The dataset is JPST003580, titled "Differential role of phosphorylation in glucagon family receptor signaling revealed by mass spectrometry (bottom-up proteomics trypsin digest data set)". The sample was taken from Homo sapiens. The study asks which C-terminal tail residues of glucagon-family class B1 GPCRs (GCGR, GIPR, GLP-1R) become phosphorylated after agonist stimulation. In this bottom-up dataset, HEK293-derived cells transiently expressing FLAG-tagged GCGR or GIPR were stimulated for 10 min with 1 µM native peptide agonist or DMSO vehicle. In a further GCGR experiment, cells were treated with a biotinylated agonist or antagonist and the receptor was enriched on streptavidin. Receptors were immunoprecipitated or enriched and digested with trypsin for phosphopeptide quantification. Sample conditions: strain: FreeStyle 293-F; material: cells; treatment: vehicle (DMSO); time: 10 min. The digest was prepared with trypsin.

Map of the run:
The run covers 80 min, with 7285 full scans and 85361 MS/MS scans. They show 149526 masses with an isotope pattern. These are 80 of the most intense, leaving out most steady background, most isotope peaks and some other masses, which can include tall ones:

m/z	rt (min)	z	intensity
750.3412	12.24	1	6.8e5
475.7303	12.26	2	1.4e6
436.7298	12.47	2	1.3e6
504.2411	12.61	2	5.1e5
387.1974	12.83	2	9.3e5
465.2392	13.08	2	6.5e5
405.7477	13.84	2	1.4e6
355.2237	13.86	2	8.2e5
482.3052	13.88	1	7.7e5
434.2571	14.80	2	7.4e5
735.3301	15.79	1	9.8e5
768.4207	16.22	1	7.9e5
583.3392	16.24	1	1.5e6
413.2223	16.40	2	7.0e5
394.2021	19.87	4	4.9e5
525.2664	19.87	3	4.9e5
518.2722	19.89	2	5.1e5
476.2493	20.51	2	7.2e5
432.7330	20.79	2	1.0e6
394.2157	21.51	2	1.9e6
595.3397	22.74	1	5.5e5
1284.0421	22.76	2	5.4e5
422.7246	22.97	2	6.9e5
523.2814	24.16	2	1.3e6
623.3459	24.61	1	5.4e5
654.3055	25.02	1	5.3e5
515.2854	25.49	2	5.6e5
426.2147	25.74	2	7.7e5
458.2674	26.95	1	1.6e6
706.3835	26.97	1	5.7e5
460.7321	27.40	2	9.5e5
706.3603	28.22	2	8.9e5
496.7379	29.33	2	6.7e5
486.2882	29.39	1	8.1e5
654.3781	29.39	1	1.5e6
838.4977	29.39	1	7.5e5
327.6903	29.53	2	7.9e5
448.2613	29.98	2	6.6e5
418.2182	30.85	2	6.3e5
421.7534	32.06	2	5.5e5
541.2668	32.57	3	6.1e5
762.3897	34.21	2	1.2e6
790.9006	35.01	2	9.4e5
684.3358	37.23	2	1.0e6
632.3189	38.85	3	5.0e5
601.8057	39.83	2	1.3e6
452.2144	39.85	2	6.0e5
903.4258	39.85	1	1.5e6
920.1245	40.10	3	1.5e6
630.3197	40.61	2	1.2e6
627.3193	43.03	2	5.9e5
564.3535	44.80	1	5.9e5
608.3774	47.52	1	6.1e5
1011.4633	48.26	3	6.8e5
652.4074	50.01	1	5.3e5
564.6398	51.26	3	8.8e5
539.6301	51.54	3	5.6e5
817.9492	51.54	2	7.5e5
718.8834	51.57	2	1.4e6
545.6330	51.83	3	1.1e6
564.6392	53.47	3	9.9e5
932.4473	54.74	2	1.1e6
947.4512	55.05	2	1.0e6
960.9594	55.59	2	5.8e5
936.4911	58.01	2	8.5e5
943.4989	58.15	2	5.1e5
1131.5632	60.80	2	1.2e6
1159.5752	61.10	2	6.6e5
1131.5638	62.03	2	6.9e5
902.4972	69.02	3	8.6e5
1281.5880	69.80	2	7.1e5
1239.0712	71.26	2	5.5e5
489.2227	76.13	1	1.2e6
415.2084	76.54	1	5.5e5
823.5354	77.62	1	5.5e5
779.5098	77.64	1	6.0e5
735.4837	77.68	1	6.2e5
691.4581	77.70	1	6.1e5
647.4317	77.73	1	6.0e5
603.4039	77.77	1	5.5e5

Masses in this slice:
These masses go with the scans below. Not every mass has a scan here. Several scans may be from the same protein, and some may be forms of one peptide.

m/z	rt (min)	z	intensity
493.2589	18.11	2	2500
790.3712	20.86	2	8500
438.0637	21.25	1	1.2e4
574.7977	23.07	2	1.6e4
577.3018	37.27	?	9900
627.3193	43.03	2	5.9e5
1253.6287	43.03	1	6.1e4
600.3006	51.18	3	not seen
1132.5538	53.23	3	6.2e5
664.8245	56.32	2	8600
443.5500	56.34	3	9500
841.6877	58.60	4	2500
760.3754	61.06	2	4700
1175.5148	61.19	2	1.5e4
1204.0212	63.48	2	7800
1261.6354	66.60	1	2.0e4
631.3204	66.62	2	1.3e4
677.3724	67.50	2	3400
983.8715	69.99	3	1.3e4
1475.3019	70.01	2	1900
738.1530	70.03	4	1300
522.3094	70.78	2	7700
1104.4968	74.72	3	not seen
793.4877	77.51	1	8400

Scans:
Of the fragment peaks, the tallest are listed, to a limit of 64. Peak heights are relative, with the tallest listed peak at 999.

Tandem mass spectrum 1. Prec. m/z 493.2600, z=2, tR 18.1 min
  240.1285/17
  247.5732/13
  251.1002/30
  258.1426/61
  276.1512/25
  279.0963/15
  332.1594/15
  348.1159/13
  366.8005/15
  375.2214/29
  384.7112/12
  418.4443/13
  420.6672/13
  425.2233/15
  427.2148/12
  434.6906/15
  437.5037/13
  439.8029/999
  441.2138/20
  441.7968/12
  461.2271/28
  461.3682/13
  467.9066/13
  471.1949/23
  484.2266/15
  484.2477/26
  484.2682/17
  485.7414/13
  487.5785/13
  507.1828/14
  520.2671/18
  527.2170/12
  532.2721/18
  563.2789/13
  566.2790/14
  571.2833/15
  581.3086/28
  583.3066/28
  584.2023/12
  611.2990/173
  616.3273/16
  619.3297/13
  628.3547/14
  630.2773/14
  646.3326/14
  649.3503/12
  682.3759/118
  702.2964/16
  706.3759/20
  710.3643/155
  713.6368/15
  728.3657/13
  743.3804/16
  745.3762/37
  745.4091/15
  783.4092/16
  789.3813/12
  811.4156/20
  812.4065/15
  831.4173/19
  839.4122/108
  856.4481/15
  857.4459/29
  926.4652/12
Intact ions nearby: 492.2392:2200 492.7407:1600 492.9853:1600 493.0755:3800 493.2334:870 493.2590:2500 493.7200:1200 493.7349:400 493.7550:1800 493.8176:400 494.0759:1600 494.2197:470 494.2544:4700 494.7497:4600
Identified fragments: {"258.1426": "y2-18", "276.1512": "y2", "375.2214": "y3", "425.2233": "b4", "484.2477": "precursor-18^2+", "583.3066": "a5", "611.2990": "b5", "682.3759": "a6", "710.3643": "b6", "811.4156": "a7", "839.4122": "b7"}
Likeliest peptide: [Carbamidomethyl]-RPGGWVEK [long shot]

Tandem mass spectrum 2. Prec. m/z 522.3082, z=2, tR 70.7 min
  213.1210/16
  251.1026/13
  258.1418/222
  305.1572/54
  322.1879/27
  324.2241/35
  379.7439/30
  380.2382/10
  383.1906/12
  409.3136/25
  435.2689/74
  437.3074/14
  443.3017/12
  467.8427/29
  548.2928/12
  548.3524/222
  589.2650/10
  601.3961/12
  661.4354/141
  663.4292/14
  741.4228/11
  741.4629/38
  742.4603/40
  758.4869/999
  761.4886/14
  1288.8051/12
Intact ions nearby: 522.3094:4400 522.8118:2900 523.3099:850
Identified fragments: {"258.1418": "a2", "305.1572": "y2-17", "322.1879": "y2", "324.2241": "int. LPL", "379.7439": "y6^2+", "383.1906": "b3", "435.2689": "y3", "437.3074": "int. LPLL", "548.3524": "y4", "661.4354": "y5", "741.4629": "y6-17", "758.4869": "y6"}
Likeliest peptide: [Carbamidomethyl]-DLPLLLFR [likely]

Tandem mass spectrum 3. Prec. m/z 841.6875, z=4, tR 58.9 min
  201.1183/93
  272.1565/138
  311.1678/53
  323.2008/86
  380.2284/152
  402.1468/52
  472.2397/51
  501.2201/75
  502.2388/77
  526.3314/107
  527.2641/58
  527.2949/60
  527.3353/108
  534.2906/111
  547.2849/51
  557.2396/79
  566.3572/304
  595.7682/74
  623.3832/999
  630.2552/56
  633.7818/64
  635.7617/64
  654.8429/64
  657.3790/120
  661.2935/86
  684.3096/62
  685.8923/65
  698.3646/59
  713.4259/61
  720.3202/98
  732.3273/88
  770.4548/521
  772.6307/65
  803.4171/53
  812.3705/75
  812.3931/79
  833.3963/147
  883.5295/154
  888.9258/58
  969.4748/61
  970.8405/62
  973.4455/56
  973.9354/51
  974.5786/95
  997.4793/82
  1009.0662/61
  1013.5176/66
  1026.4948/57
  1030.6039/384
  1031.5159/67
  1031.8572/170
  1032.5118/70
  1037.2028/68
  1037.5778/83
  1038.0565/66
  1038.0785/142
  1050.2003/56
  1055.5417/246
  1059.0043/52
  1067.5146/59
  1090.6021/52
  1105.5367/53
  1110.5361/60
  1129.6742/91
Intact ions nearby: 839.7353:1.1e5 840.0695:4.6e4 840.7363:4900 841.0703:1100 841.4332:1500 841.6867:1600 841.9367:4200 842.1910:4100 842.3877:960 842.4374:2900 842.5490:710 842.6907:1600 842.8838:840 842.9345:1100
Identified fragments: {"201.1183": "b2", "272.1565": "b3", "380.2284": "int. PPK[Carbamidomethyl]", "526.3314": "y4", "527.2949": "int. FPPK[Carbamidomethyl]", "534.2906": "int. PPPEL", "623.3832": "y5", "657.3790": "y11^2+", "661.2935": "int. PSTC[Carbamidomethyl]SK", "685.8923": "y12^2+", "770.4548": "y6", "883.5295": "y7", "997.4793": "b19^2+", "1030.6039": "y8", "1031.5159": "y28^3+", "1031.8572": "y28^3+ isotope", "1037.5778": "y19^2+", "1038.0785": "y19^2+ isotope", "1129.6742": "y9"}
Likeliest peptide: TVAPSTC[Carbamidomethyl]SKPTC[Carbamidomethyl]PPPELLGGPSVFIFPPK[Carbamidomethyl]PK [long shot]

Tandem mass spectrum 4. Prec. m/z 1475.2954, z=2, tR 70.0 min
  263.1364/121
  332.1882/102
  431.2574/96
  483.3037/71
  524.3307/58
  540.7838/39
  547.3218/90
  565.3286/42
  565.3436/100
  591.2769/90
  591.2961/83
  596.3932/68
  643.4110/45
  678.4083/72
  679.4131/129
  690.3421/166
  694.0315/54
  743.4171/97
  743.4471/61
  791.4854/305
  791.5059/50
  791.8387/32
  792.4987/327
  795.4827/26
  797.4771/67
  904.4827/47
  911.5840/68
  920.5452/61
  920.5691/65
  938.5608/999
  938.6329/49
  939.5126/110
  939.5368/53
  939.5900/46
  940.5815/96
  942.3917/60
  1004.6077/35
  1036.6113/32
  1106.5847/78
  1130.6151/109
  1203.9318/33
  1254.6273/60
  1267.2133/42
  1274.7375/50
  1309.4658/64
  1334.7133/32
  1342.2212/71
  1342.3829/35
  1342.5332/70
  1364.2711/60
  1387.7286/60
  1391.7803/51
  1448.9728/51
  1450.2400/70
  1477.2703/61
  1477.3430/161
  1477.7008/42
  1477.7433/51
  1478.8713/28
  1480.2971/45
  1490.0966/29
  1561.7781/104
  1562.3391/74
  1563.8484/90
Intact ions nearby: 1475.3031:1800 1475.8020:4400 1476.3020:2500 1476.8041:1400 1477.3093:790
Identified fragments: {"332.1882": "y3", "431.2574": "y4", "547.3218": "b6-18", "565.3286": "b6", "678.4083": "b7", "904.4827": "y8", "920.5452": "b9-18", "938.5608": "b9", "1274.7375": "b13"}
Likeliest peptide: PVAPTVLIFPPAADQVATGTVTIVC[Carbamidomethyl]VANK [very likely]

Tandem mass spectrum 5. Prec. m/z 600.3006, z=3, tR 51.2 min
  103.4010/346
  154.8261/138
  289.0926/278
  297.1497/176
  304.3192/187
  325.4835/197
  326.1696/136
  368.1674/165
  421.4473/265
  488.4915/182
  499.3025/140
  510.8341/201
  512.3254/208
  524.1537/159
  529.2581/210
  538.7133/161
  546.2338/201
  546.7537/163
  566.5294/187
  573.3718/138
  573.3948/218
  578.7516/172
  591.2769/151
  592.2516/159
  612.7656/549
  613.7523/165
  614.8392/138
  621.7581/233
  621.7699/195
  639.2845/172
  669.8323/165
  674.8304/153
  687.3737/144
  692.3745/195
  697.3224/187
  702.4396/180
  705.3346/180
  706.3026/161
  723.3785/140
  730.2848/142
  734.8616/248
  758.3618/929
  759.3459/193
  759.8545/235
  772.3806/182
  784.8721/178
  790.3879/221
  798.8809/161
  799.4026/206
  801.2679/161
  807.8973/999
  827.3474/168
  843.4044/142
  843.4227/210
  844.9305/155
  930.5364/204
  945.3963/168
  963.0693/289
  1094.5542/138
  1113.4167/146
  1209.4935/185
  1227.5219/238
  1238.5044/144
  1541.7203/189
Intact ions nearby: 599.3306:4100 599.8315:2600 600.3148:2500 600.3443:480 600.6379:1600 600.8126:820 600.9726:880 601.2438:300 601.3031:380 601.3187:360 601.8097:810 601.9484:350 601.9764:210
Identified fragments: {"573.3948": "y5", "669.8323": "y11-17^2+", "702.4396": "y6", "758.3618": "y12^2+", "798.8809": "y13-18^2+", "799.4026": "y13-17^2+", "807.8973": "y13^2+", "843.4227": "y14^2+", "930.5364": "y8", "1209.4935": "b10-17"}
Likeliest peptide: LAVC[Carbamidomethyl]QHC[Carbamidomethyl]DLELSILK [very likely]

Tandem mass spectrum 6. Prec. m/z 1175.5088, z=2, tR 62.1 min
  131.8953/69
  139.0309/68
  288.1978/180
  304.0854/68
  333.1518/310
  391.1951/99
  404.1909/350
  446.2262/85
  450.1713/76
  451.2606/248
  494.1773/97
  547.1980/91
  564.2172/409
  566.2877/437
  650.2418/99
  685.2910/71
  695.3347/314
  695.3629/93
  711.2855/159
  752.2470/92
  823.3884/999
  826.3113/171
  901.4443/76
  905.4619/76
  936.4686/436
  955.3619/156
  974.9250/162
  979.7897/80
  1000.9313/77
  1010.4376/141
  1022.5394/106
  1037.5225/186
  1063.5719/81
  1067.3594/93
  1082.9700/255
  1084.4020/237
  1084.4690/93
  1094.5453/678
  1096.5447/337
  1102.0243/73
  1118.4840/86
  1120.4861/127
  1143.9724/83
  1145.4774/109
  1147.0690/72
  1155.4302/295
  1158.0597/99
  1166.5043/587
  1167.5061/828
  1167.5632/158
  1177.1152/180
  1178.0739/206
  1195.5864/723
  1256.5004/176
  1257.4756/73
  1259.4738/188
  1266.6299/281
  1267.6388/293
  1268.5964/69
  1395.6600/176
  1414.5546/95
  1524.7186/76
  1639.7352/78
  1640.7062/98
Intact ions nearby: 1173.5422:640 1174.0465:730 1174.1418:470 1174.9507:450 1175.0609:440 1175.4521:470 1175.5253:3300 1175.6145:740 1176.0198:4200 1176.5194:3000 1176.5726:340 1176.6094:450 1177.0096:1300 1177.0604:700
Identified fragments: {"288.1978": "y2", "333.1518": "b3", "404.1909": "b4", "451.2606": "y3", "547.1980": "b5-17", "564.2172": "b5", "566.2877": "y4", "695.3347": "y5", "711.2855": "b6", "823.3884": "y6", "826.3113": "b7", "936.4686": "y7", "955.3619": "b8", "1000.9313": "y17-17^2+", "1037.5225": "y8", "1067.3594": "b9-17", "1082.9700": "y18^2+", "1084.4020": "b9", "1094.5453": "y9", "1118.4840": "y19^2+", "1155.4302": "b10", "1166.5043": "precursor-18^2+", "1195.5864": "y10", "1256.5004": "b11", "1266.6299": "y11", "1267.6388": "y11 isotope", "1395.6600": "y12", "1414.5546": "b13", "1524.7186": "y13", "1639.7352": "y14"}
Likeliest peptide: NAFAC[Carbamidomethyl]FDEEATGTIQEDYLR [near certain]

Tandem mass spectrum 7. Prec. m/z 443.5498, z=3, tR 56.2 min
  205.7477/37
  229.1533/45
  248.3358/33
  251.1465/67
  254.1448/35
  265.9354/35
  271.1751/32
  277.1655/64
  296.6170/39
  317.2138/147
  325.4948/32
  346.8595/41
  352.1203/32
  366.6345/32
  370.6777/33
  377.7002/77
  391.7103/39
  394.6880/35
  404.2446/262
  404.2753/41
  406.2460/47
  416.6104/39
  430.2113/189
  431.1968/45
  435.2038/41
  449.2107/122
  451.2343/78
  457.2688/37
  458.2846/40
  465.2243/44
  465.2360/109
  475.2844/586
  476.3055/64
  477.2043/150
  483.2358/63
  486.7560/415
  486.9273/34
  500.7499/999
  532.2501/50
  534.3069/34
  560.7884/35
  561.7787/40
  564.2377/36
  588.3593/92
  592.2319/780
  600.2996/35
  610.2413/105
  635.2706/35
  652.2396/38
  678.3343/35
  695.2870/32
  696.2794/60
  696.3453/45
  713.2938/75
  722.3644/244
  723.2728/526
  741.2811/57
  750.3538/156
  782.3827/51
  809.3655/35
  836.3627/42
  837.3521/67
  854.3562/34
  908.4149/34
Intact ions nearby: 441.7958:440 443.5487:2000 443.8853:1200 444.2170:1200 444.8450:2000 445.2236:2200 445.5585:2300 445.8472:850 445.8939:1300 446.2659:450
Identified fragments: {"296.6170": "b5-18^2+", "317.2138": "y3", "404.2446": "y4", "457.2688": "y5-18", "475.2844": "y5", "477.2043": "b4-18", "588.3593": "y6", "592.2319": "b5-18", "600.2996": "y11^2+", "610.2413": "b5", "723.2728": "b6-18", "741.2811": "b6", "836.3627": "b7-18", "854.3562": "b7"}
Likeliest peptide: EDLHDMLASLGK [near certain]

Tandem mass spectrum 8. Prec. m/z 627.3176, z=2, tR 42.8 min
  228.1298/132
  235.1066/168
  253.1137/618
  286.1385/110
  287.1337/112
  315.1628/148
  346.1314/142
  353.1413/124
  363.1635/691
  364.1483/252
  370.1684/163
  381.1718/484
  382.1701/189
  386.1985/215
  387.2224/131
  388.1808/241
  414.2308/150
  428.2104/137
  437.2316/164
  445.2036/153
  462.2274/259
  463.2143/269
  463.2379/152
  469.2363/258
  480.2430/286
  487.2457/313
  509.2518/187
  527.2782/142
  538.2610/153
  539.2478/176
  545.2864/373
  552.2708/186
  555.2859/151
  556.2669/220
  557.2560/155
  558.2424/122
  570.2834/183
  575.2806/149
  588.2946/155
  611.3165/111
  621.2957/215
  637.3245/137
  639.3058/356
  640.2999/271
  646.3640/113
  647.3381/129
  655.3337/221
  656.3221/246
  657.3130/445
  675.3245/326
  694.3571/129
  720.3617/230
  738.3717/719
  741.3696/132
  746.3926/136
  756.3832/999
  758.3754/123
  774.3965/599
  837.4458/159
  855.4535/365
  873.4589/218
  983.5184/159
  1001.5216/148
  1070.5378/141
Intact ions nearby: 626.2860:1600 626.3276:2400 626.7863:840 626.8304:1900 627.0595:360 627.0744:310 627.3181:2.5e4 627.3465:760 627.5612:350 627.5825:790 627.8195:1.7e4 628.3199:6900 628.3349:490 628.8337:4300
Identified fragments: {"228.1298": "int. VQ", "235.1066": "y2-18", "253.1137": "y2", "287.1337": "int. TQG", "315.1628": "int. VQS", "363.1635": "y3-18", "364.1483": "y3-17", "381.1718": "y3", "386.1985": "b4", "387.2224": "int. TSVV", "388.1808": "int. TQGT", "414.2308": "int. SVVQ", "462.2274": "y4-18", "463.2143": "y4-17", "469.2363": "b5-18", "480.2430": "y4", "487.2457": "b5", "570.2834": "b6-18", "588.2946": "b6", "657.3130": "b7-18", "675.3245": "b7", "746.3926": "a8", "756.3832": "b8-18", "774.3965": "b8", "855.4535": "b9-18", "873.4589": "b9", "983.5184": "b10-18", "1001.5216": "b10", "1070.5378": "b11-18"}
Likeliest peptide: VTQGTTSVVQSF [near certain]

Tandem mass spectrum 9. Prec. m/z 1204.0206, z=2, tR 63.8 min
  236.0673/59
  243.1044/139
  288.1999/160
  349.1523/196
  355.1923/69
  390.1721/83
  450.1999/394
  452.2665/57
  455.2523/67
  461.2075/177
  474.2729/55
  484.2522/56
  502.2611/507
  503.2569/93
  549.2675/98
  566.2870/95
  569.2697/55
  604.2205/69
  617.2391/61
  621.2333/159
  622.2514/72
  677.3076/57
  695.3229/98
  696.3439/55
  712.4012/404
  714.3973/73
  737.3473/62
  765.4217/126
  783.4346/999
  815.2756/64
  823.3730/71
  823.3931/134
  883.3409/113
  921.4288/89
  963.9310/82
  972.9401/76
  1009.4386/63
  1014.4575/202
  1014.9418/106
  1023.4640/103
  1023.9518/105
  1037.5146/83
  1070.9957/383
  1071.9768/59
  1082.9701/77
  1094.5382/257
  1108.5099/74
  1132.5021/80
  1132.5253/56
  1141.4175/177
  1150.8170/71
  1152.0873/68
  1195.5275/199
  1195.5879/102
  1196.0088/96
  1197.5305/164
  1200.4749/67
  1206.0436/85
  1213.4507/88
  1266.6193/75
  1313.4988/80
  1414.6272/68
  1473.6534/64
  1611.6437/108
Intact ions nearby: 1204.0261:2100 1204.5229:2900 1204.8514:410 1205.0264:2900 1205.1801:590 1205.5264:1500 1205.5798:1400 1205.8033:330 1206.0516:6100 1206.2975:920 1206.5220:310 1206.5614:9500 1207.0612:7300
Compared with scan 6, this peptide measures about 57.02 Da heavier. The peaks in common include that scan's y4, y5, y6, y8, y9, y10, y11 and y18^2+. Moved by the same mass: that scan's b3 to 390.1721, b4 to 461.2075, b5 to 621.2333, b7 to 883.3409, b9 to 1141.4175.
Identified fragments: {"243.1044": "b2", "288.1999": "y2", "390.1721": "b3", "461.2075": "b4", "549.2675": "y4-17", "566.2870": "y4", "604.2205": "b5-17", "621.2333": "b5", "677.3076": "y5-18", "695.3229": "y5", "823.3931": "y6", "883.3409": "b7", "1009.4386": "y17^2+", "1037.5146": "y8", "1082.9701": "y18^2+", "1094.5382": "y9", "1141.4175": "b9", "1195.5275": "precursor-17^2+", "1195.5879": "y10", "1266.6193": "y11", "1313.4988": "b11"}
Likeliest peptide: [Carbamidomethyl]-NAFAC[Carbamidomethyl]FDEEATGTIQEDYLR [likely]

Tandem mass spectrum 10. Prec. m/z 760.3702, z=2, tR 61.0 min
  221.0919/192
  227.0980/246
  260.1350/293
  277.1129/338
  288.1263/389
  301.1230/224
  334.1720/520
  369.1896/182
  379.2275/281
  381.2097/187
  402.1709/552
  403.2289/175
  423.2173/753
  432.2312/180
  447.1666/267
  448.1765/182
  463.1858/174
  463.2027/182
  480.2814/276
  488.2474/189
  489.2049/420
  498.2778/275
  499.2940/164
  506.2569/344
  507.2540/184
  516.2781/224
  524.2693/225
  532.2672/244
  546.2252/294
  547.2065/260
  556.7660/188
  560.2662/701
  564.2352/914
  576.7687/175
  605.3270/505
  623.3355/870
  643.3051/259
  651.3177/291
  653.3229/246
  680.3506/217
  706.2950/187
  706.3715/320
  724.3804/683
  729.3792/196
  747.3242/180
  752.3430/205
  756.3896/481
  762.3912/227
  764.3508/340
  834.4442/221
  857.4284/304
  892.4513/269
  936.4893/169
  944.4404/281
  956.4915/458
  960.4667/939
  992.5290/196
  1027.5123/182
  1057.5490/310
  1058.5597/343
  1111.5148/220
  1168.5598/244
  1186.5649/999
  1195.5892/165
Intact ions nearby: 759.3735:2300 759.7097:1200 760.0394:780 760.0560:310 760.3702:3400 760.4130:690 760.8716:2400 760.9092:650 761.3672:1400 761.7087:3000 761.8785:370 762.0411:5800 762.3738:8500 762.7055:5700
Identified fragments: {"221.0919": "b2", "277.1129": "y3", "334.1720": "b3", "402.1709": "int. TWN", "423.2173": "int. PEPV", "463.1858": "y4", "488.2474": "int. TVTW", "489.2049": "int. TWNS", "524.2693": "int. PEPVT", "546.2252": "y5-18", "547.2065": "y5-17", "560.2662": "b5", "564.2352": "y5", "623.3355": "int. PEPVTV", "747.3242": "y7-17", "756.3896": "b7", "764.3508": "y7", "857.4284": "b8", "956.4915": "b9", "960.4667": "y9", "1057.5490": "b10", "1058.5597": "b10 isotope", "1168.5598": "y11-18", "1186.5649": "y11"}
Likeliest peptide: GYLPEPVTVTWNSG [near certain]

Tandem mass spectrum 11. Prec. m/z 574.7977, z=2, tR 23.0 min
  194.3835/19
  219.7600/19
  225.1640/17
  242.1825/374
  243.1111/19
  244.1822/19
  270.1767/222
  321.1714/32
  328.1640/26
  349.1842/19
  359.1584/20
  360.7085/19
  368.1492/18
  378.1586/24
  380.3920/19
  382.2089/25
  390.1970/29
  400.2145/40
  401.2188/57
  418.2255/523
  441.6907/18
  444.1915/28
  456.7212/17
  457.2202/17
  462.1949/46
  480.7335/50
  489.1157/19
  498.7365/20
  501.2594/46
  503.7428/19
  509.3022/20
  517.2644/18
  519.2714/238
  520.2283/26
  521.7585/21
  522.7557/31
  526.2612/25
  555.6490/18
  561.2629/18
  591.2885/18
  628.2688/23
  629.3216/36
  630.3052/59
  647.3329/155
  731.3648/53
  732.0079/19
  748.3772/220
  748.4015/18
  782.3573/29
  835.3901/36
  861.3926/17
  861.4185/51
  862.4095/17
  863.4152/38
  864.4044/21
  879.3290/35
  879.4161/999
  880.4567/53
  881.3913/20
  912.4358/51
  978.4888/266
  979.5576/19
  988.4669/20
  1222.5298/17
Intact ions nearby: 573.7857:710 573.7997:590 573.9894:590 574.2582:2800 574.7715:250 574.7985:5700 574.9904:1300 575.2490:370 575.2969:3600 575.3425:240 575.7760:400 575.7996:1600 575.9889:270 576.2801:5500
Identified fragments: {"242.1825": "a2", "270.1767": "b2", "321.1714": "y3", "400.2145": "y4-18", "401.2188": "b3", "418.2255": "y4", "462.1949": "int. MTQT", "480.7335": "y9-18^2+", "501.2594": "y5-18", "519.2714": "y5", "629.3216": "y6-18", "630.3052": "y6-17", "647.3329": "y6", "731.3648": "b6", "748.3772": "y7", "861.4185": "y8-18", "879.4161": "y8", "978.4888": "y9"}
Likeliest peptide: [Carbamidomethyl]-IVMTQTPSSK [very likely]

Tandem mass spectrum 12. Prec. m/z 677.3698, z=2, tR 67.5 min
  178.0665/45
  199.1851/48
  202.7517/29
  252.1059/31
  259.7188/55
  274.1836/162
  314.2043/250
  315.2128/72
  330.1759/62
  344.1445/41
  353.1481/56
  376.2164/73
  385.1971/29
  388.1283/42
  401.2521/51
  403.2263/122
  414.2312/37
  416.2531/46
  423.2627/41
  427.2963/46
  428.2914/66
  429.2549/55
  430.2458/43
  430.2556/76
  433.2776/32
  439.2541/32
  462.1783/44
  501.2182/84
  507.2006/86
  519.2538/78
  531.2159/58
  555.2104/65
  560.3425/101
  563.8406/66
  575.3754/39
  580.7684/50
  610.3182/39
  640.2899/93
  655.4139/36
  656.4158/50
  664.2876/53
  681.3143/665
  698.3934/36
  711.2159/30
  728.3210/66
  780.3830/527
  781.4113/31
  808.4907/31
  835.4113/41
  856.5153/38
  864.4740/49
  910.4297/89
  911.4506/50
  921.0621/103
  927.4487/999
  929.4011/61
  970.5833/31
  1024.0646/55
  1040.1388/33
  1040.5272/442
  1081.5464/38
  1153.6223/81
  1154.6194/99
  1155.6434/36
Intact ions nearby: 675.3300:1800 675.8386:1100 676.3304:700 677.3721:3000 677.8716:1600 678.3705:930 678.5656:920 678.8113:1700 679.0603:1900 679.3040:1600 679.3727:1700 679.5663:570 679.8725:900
Identified fragments: {"274.1836": "y2", "314.2043": "b3", "344.1445": "int. DEV", "403.2263": "y3", "507.2006": "int. VYDE", "655.4139": "b6-18", "664.2876": "y5-17", "681.3143": "y5", "780.3830": "y6", "910.4297": "y7-17", "927.4487": "y7", "1040.5272": "y8", "1153.6223": "y9", "1154.6194": "y9 isotope"}
Likeliest peptide: SLLIFVYDEVR [near certain]

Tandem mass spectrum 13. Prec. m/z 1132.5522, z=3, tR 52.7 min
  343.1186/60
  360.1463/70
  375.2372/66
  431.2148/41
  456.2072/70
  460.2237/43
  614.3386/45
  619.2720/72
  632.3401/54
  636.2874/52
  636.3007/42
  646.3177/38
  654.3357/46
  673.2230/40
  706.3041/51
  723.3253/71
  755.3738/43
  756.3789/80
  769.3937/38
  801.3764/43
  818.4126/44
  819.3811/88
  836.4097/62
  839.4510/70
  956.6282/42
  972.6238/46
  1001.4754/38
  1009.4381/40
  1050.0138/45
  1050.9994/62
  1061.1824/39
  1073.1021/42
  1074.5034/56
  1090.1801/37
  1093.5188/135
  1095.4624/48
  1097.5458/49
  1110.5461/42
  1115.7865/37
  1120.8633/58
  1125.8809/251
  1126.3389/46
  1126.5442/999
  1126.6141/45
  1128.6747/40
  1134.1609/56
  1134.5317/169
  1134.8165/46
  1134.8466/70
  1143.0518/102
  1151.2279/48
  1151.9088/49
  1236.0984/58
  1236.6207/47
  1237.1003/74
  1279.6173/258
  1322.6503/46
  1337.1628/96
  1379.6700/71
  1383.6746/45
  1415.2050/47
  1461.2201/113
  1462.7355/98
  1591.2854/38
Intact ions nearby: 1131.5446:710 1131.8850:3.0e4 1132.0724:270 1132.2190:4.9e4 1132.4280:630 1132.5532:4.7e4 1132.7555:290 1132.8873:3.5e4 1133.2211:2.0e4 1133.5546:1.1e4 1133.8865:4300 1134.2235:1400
Identified fragments: none made
Likeliest peptide: not identified

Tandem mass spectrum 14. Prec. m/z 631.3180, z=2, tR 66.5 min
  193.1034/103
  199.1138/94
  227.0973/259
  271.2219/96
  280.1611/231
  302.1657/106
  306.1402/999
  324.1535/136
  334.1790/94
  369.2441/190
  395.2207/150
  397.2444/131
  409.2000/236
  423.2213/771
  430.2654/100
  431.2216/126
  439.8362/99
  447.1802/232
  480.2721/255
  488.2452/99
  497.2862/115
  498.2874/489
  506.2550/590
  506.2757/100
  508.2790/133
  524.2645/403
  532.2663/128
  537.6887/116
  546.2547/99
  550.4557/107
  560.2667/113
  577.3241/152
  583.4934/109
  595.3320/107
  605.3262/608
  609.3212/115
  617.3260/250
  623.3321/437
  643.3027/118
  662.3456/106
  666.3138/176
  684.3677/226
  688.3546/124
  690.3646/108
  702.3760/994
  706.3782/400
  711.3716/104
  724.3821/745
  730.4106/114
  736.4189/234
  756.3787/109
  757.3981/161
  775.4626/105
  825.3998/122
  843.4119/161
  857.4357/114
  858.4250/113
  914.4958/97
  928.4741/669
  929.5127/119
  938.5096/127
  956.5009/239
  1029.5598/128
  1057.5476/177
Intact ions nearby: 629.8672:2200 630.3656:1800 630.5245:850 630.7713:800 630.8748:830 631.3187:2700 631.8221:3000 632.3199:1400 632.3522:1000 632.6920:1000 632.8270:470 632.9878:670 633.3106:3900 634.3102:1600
Against scan 10, the neutral mass is about 258.10 Da lighter. Recurring here: that scan's b3, b5, b7, b8, b9 and b10. Moved by the same mass: scan 10's y7 to 506.2550 (y4 here), y9 to 702.3760 (y6 here), y11 to 928.4741 (y8 here).
Identified fragments: {"302.1657": "int. TVT", "306.1402": "y2", "324.1535": "int. PEP", "334.1790": "b3", "397.2444": "int. PVTV", "423.2213": "int. PEPV", "431.2216": "b4", "488.2452": "y4-18", "498.2874": "int. PVTVT", "506.2550": "y4", "524.2645": "int. PEPVT", "560.2667": "b5", "605.3262": "y5", "623.3321": "int. PEPVTV", "684.3677": "y6-18", "702.3760": "y6", "756.3787": "b7", "857.4357": "b8", "928.4741": "y8", "938.5096": "b9-18", "956.5009": "b9", "1029.5598": "a10", "1057.5476": "b10"}
Likeliest peptide: GYLPEPVTVTW [near certain]

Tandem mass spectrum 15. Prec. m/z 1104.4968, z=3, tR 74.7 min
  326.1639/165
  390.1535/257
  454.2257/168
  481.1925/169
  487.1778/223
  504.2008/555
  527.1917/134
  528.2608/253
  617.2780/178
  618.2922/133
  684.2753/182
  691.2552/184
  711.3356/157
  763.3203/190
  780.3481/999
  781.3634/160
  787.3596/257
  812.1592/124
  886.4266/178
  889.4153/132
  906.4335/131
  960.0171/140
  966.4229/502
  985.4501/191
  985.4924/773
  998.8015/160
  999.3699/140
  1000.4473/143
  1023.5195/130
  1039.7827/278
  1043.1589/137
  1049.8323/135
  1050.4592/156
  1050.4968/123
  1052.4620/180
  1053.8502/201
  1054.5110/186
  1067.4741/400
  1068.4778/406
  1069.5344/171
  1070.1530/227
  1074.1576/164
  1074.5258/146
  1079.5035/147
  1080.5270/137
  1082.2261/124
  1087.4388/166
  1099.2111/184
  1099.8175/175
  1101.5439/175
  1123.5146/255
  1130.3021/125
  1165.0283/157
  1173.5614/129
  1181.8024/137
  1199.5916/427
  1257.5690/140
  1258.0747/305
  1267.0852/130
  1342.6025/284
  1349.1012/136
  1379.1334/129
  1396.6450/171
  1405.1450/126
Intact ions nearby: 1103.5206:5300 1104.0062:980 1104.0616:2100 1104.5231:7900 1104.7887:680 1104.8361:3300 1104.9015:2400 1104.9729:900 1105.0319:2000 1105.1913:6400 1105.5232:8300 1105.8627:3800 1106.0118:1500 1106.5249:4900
Identified fragments: {"390.1535": "y3", "454.2257": "int. PEVQ", "487.1778": "y4-17", "504.2008": "y4", "528.2608": "b5", "617.2780": "y5", "763.3203": "y6-17", "780.3481": "y6", "787.3596": "b7", "886.4266": "b8", "966.4229": "y7", "985.4924": "b9", "1050.4592": "y8-17", "1067.4741": "y8", "1068.4778": "y8 isotope", "1199.5916": "b11", "1342.6025": "y10", "1396.6450": "b13-18"}
Likeliest peptide: TPEVTC[Carbamidomethyl]VVVDVSQDDPEVQFTWYINNEQ [very likely]

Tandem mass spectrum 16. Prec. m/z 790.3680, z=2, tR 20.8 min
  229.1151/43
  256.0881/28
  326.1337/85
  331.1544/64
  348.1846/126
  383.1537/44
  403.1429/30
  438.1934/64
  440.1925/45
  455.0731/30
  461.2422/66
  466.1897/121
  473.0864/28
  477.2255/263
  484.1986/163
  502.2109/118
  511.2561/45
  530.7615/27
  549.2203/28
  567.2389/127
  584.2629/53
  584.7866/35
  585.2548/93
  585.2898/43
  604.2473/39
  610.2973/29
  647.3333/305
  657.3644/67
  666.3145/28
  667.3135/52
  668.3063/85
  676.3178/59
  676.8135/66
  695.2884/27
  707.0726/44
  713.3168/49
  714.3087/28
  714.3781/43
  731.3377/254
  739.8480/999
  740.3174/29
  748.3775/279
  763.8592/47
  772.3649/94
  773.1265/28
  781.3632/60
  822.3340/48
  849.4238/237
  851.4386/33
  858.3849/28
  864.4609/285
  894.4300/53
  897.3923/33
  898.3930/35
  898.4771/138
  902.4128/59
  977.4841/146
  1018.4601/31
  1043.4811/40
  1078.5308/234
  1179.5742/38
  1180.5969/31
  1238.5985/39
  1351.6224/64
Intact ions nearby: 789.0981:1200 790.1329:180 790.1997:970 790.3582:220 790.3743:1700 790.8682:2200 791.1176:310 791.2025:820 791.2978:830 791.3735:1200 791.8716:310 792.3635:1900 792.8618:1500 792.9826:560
Identified fragments: {"229.1151": "b2", "326.1337": "b3-18", "331.1544": "y3-17", "348.1846": "y3", "383.1537": "b4-18", "477.2255": "y4", "484.1986": "b5-18", "502.2109": "b5", "530.7615": "y10-18^2+", "647.3333": "y6", "667.3135": "y13-18^2+", "676.3178": "y13^2+", "676.8135": "y13^2+ isotope", "748.3775": "y7", "781.3632": "precursor-18^2+", "849.4238": "y8", "977.4841": "y9", "1078.5308": "y10", "1179.5742": "y11", "1351.6224": "y13"}
Likeliest peptide: EVDGTTQTTGIENSK [near certain]

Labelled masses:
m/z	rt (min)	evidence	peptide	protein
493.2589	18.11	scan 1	[Carbamidomethyl]-RPGGWVEK (only a guess)	ATP1A1, if the peptide is right
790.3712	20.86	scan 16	EVDGTTQTTGIENSK	-
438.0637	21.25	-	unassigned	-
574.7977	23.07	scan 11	[Carbamidomethyl]-IVMTQTPSSK	-
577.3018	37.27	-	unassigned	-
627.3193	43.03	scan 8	VTQGTTSVVQSF	-
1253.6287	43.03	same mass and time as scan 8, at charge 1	VTQGTTSVVQSF	-
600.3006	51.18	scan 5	LAVC[Carbamidomethyl]QHC[Carbamidomethyl]DLELSILK	TRAFD1
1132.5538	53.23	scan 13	unassigned	-
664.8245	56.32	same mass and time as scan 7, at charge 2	EDLHDMLASLGK	MYL12A (or a close relative)
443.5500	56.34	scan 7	EDLHDMLASLGK	MYL12A (or a close relative)
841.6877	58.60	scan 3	TVAPSTC[Carbamidomethyl]SKPTC[Carbamidomethyl]PPPELLGGPSVFIFPPK[Carbamidomethyl]PK (only a guess)	-
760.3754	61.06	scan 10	GYLPEPVTVTWNSG	-
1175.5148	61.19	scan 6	NAFAC[Carbamidomethyl]FDEEATGTIQEDYLR	MYL12A (or a close relative)
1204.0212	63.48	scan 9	[Carbamidomethyl]-NAFAC[Carbamidomethyl]FDEEATGTIQEDYLR (uncertain)	MYL12A (or a close relative), if the peptide is right
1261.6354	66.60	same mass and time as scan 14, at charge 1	GYLPEPVTVTW	-
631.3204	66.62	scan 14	GYLPEPVTVTW	-
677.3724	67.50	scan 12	SLLIFVYDEVR	ATP1A1
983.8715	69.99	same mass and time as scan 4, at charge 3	PVAPTVLIFPPAADQVATGTVTIVC[Carbamidomethyl]VANK	-
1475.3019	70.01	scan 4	PVAPTVLIFPPAADQVATGTVTIVC[Carbamidomethyl]VANK	-
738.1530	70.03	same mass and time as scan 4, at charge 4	PVAPTVLIFPPAADQVATGTVTIVC[Carbamidomethyl]VANK	-
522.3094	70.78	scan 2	[Carbamidomethyl]-DLPLLLFR (uncertain)	PHGDH, if the peptide is right
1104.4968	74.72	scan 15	TPEVTC[Carbamidomethyl]VVVDVSQDDPEVQFTWYINNEQ	-
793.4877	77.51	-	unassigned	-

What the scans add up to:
- Scans 6 and 7: 2 peptides of Myosin regulatory light chain 12A (MYL12A, P19105). These scans cover residues 51-62 and 104-123 of its 171 residues. Each could also come from a close relative. Scan 9 may belong here too.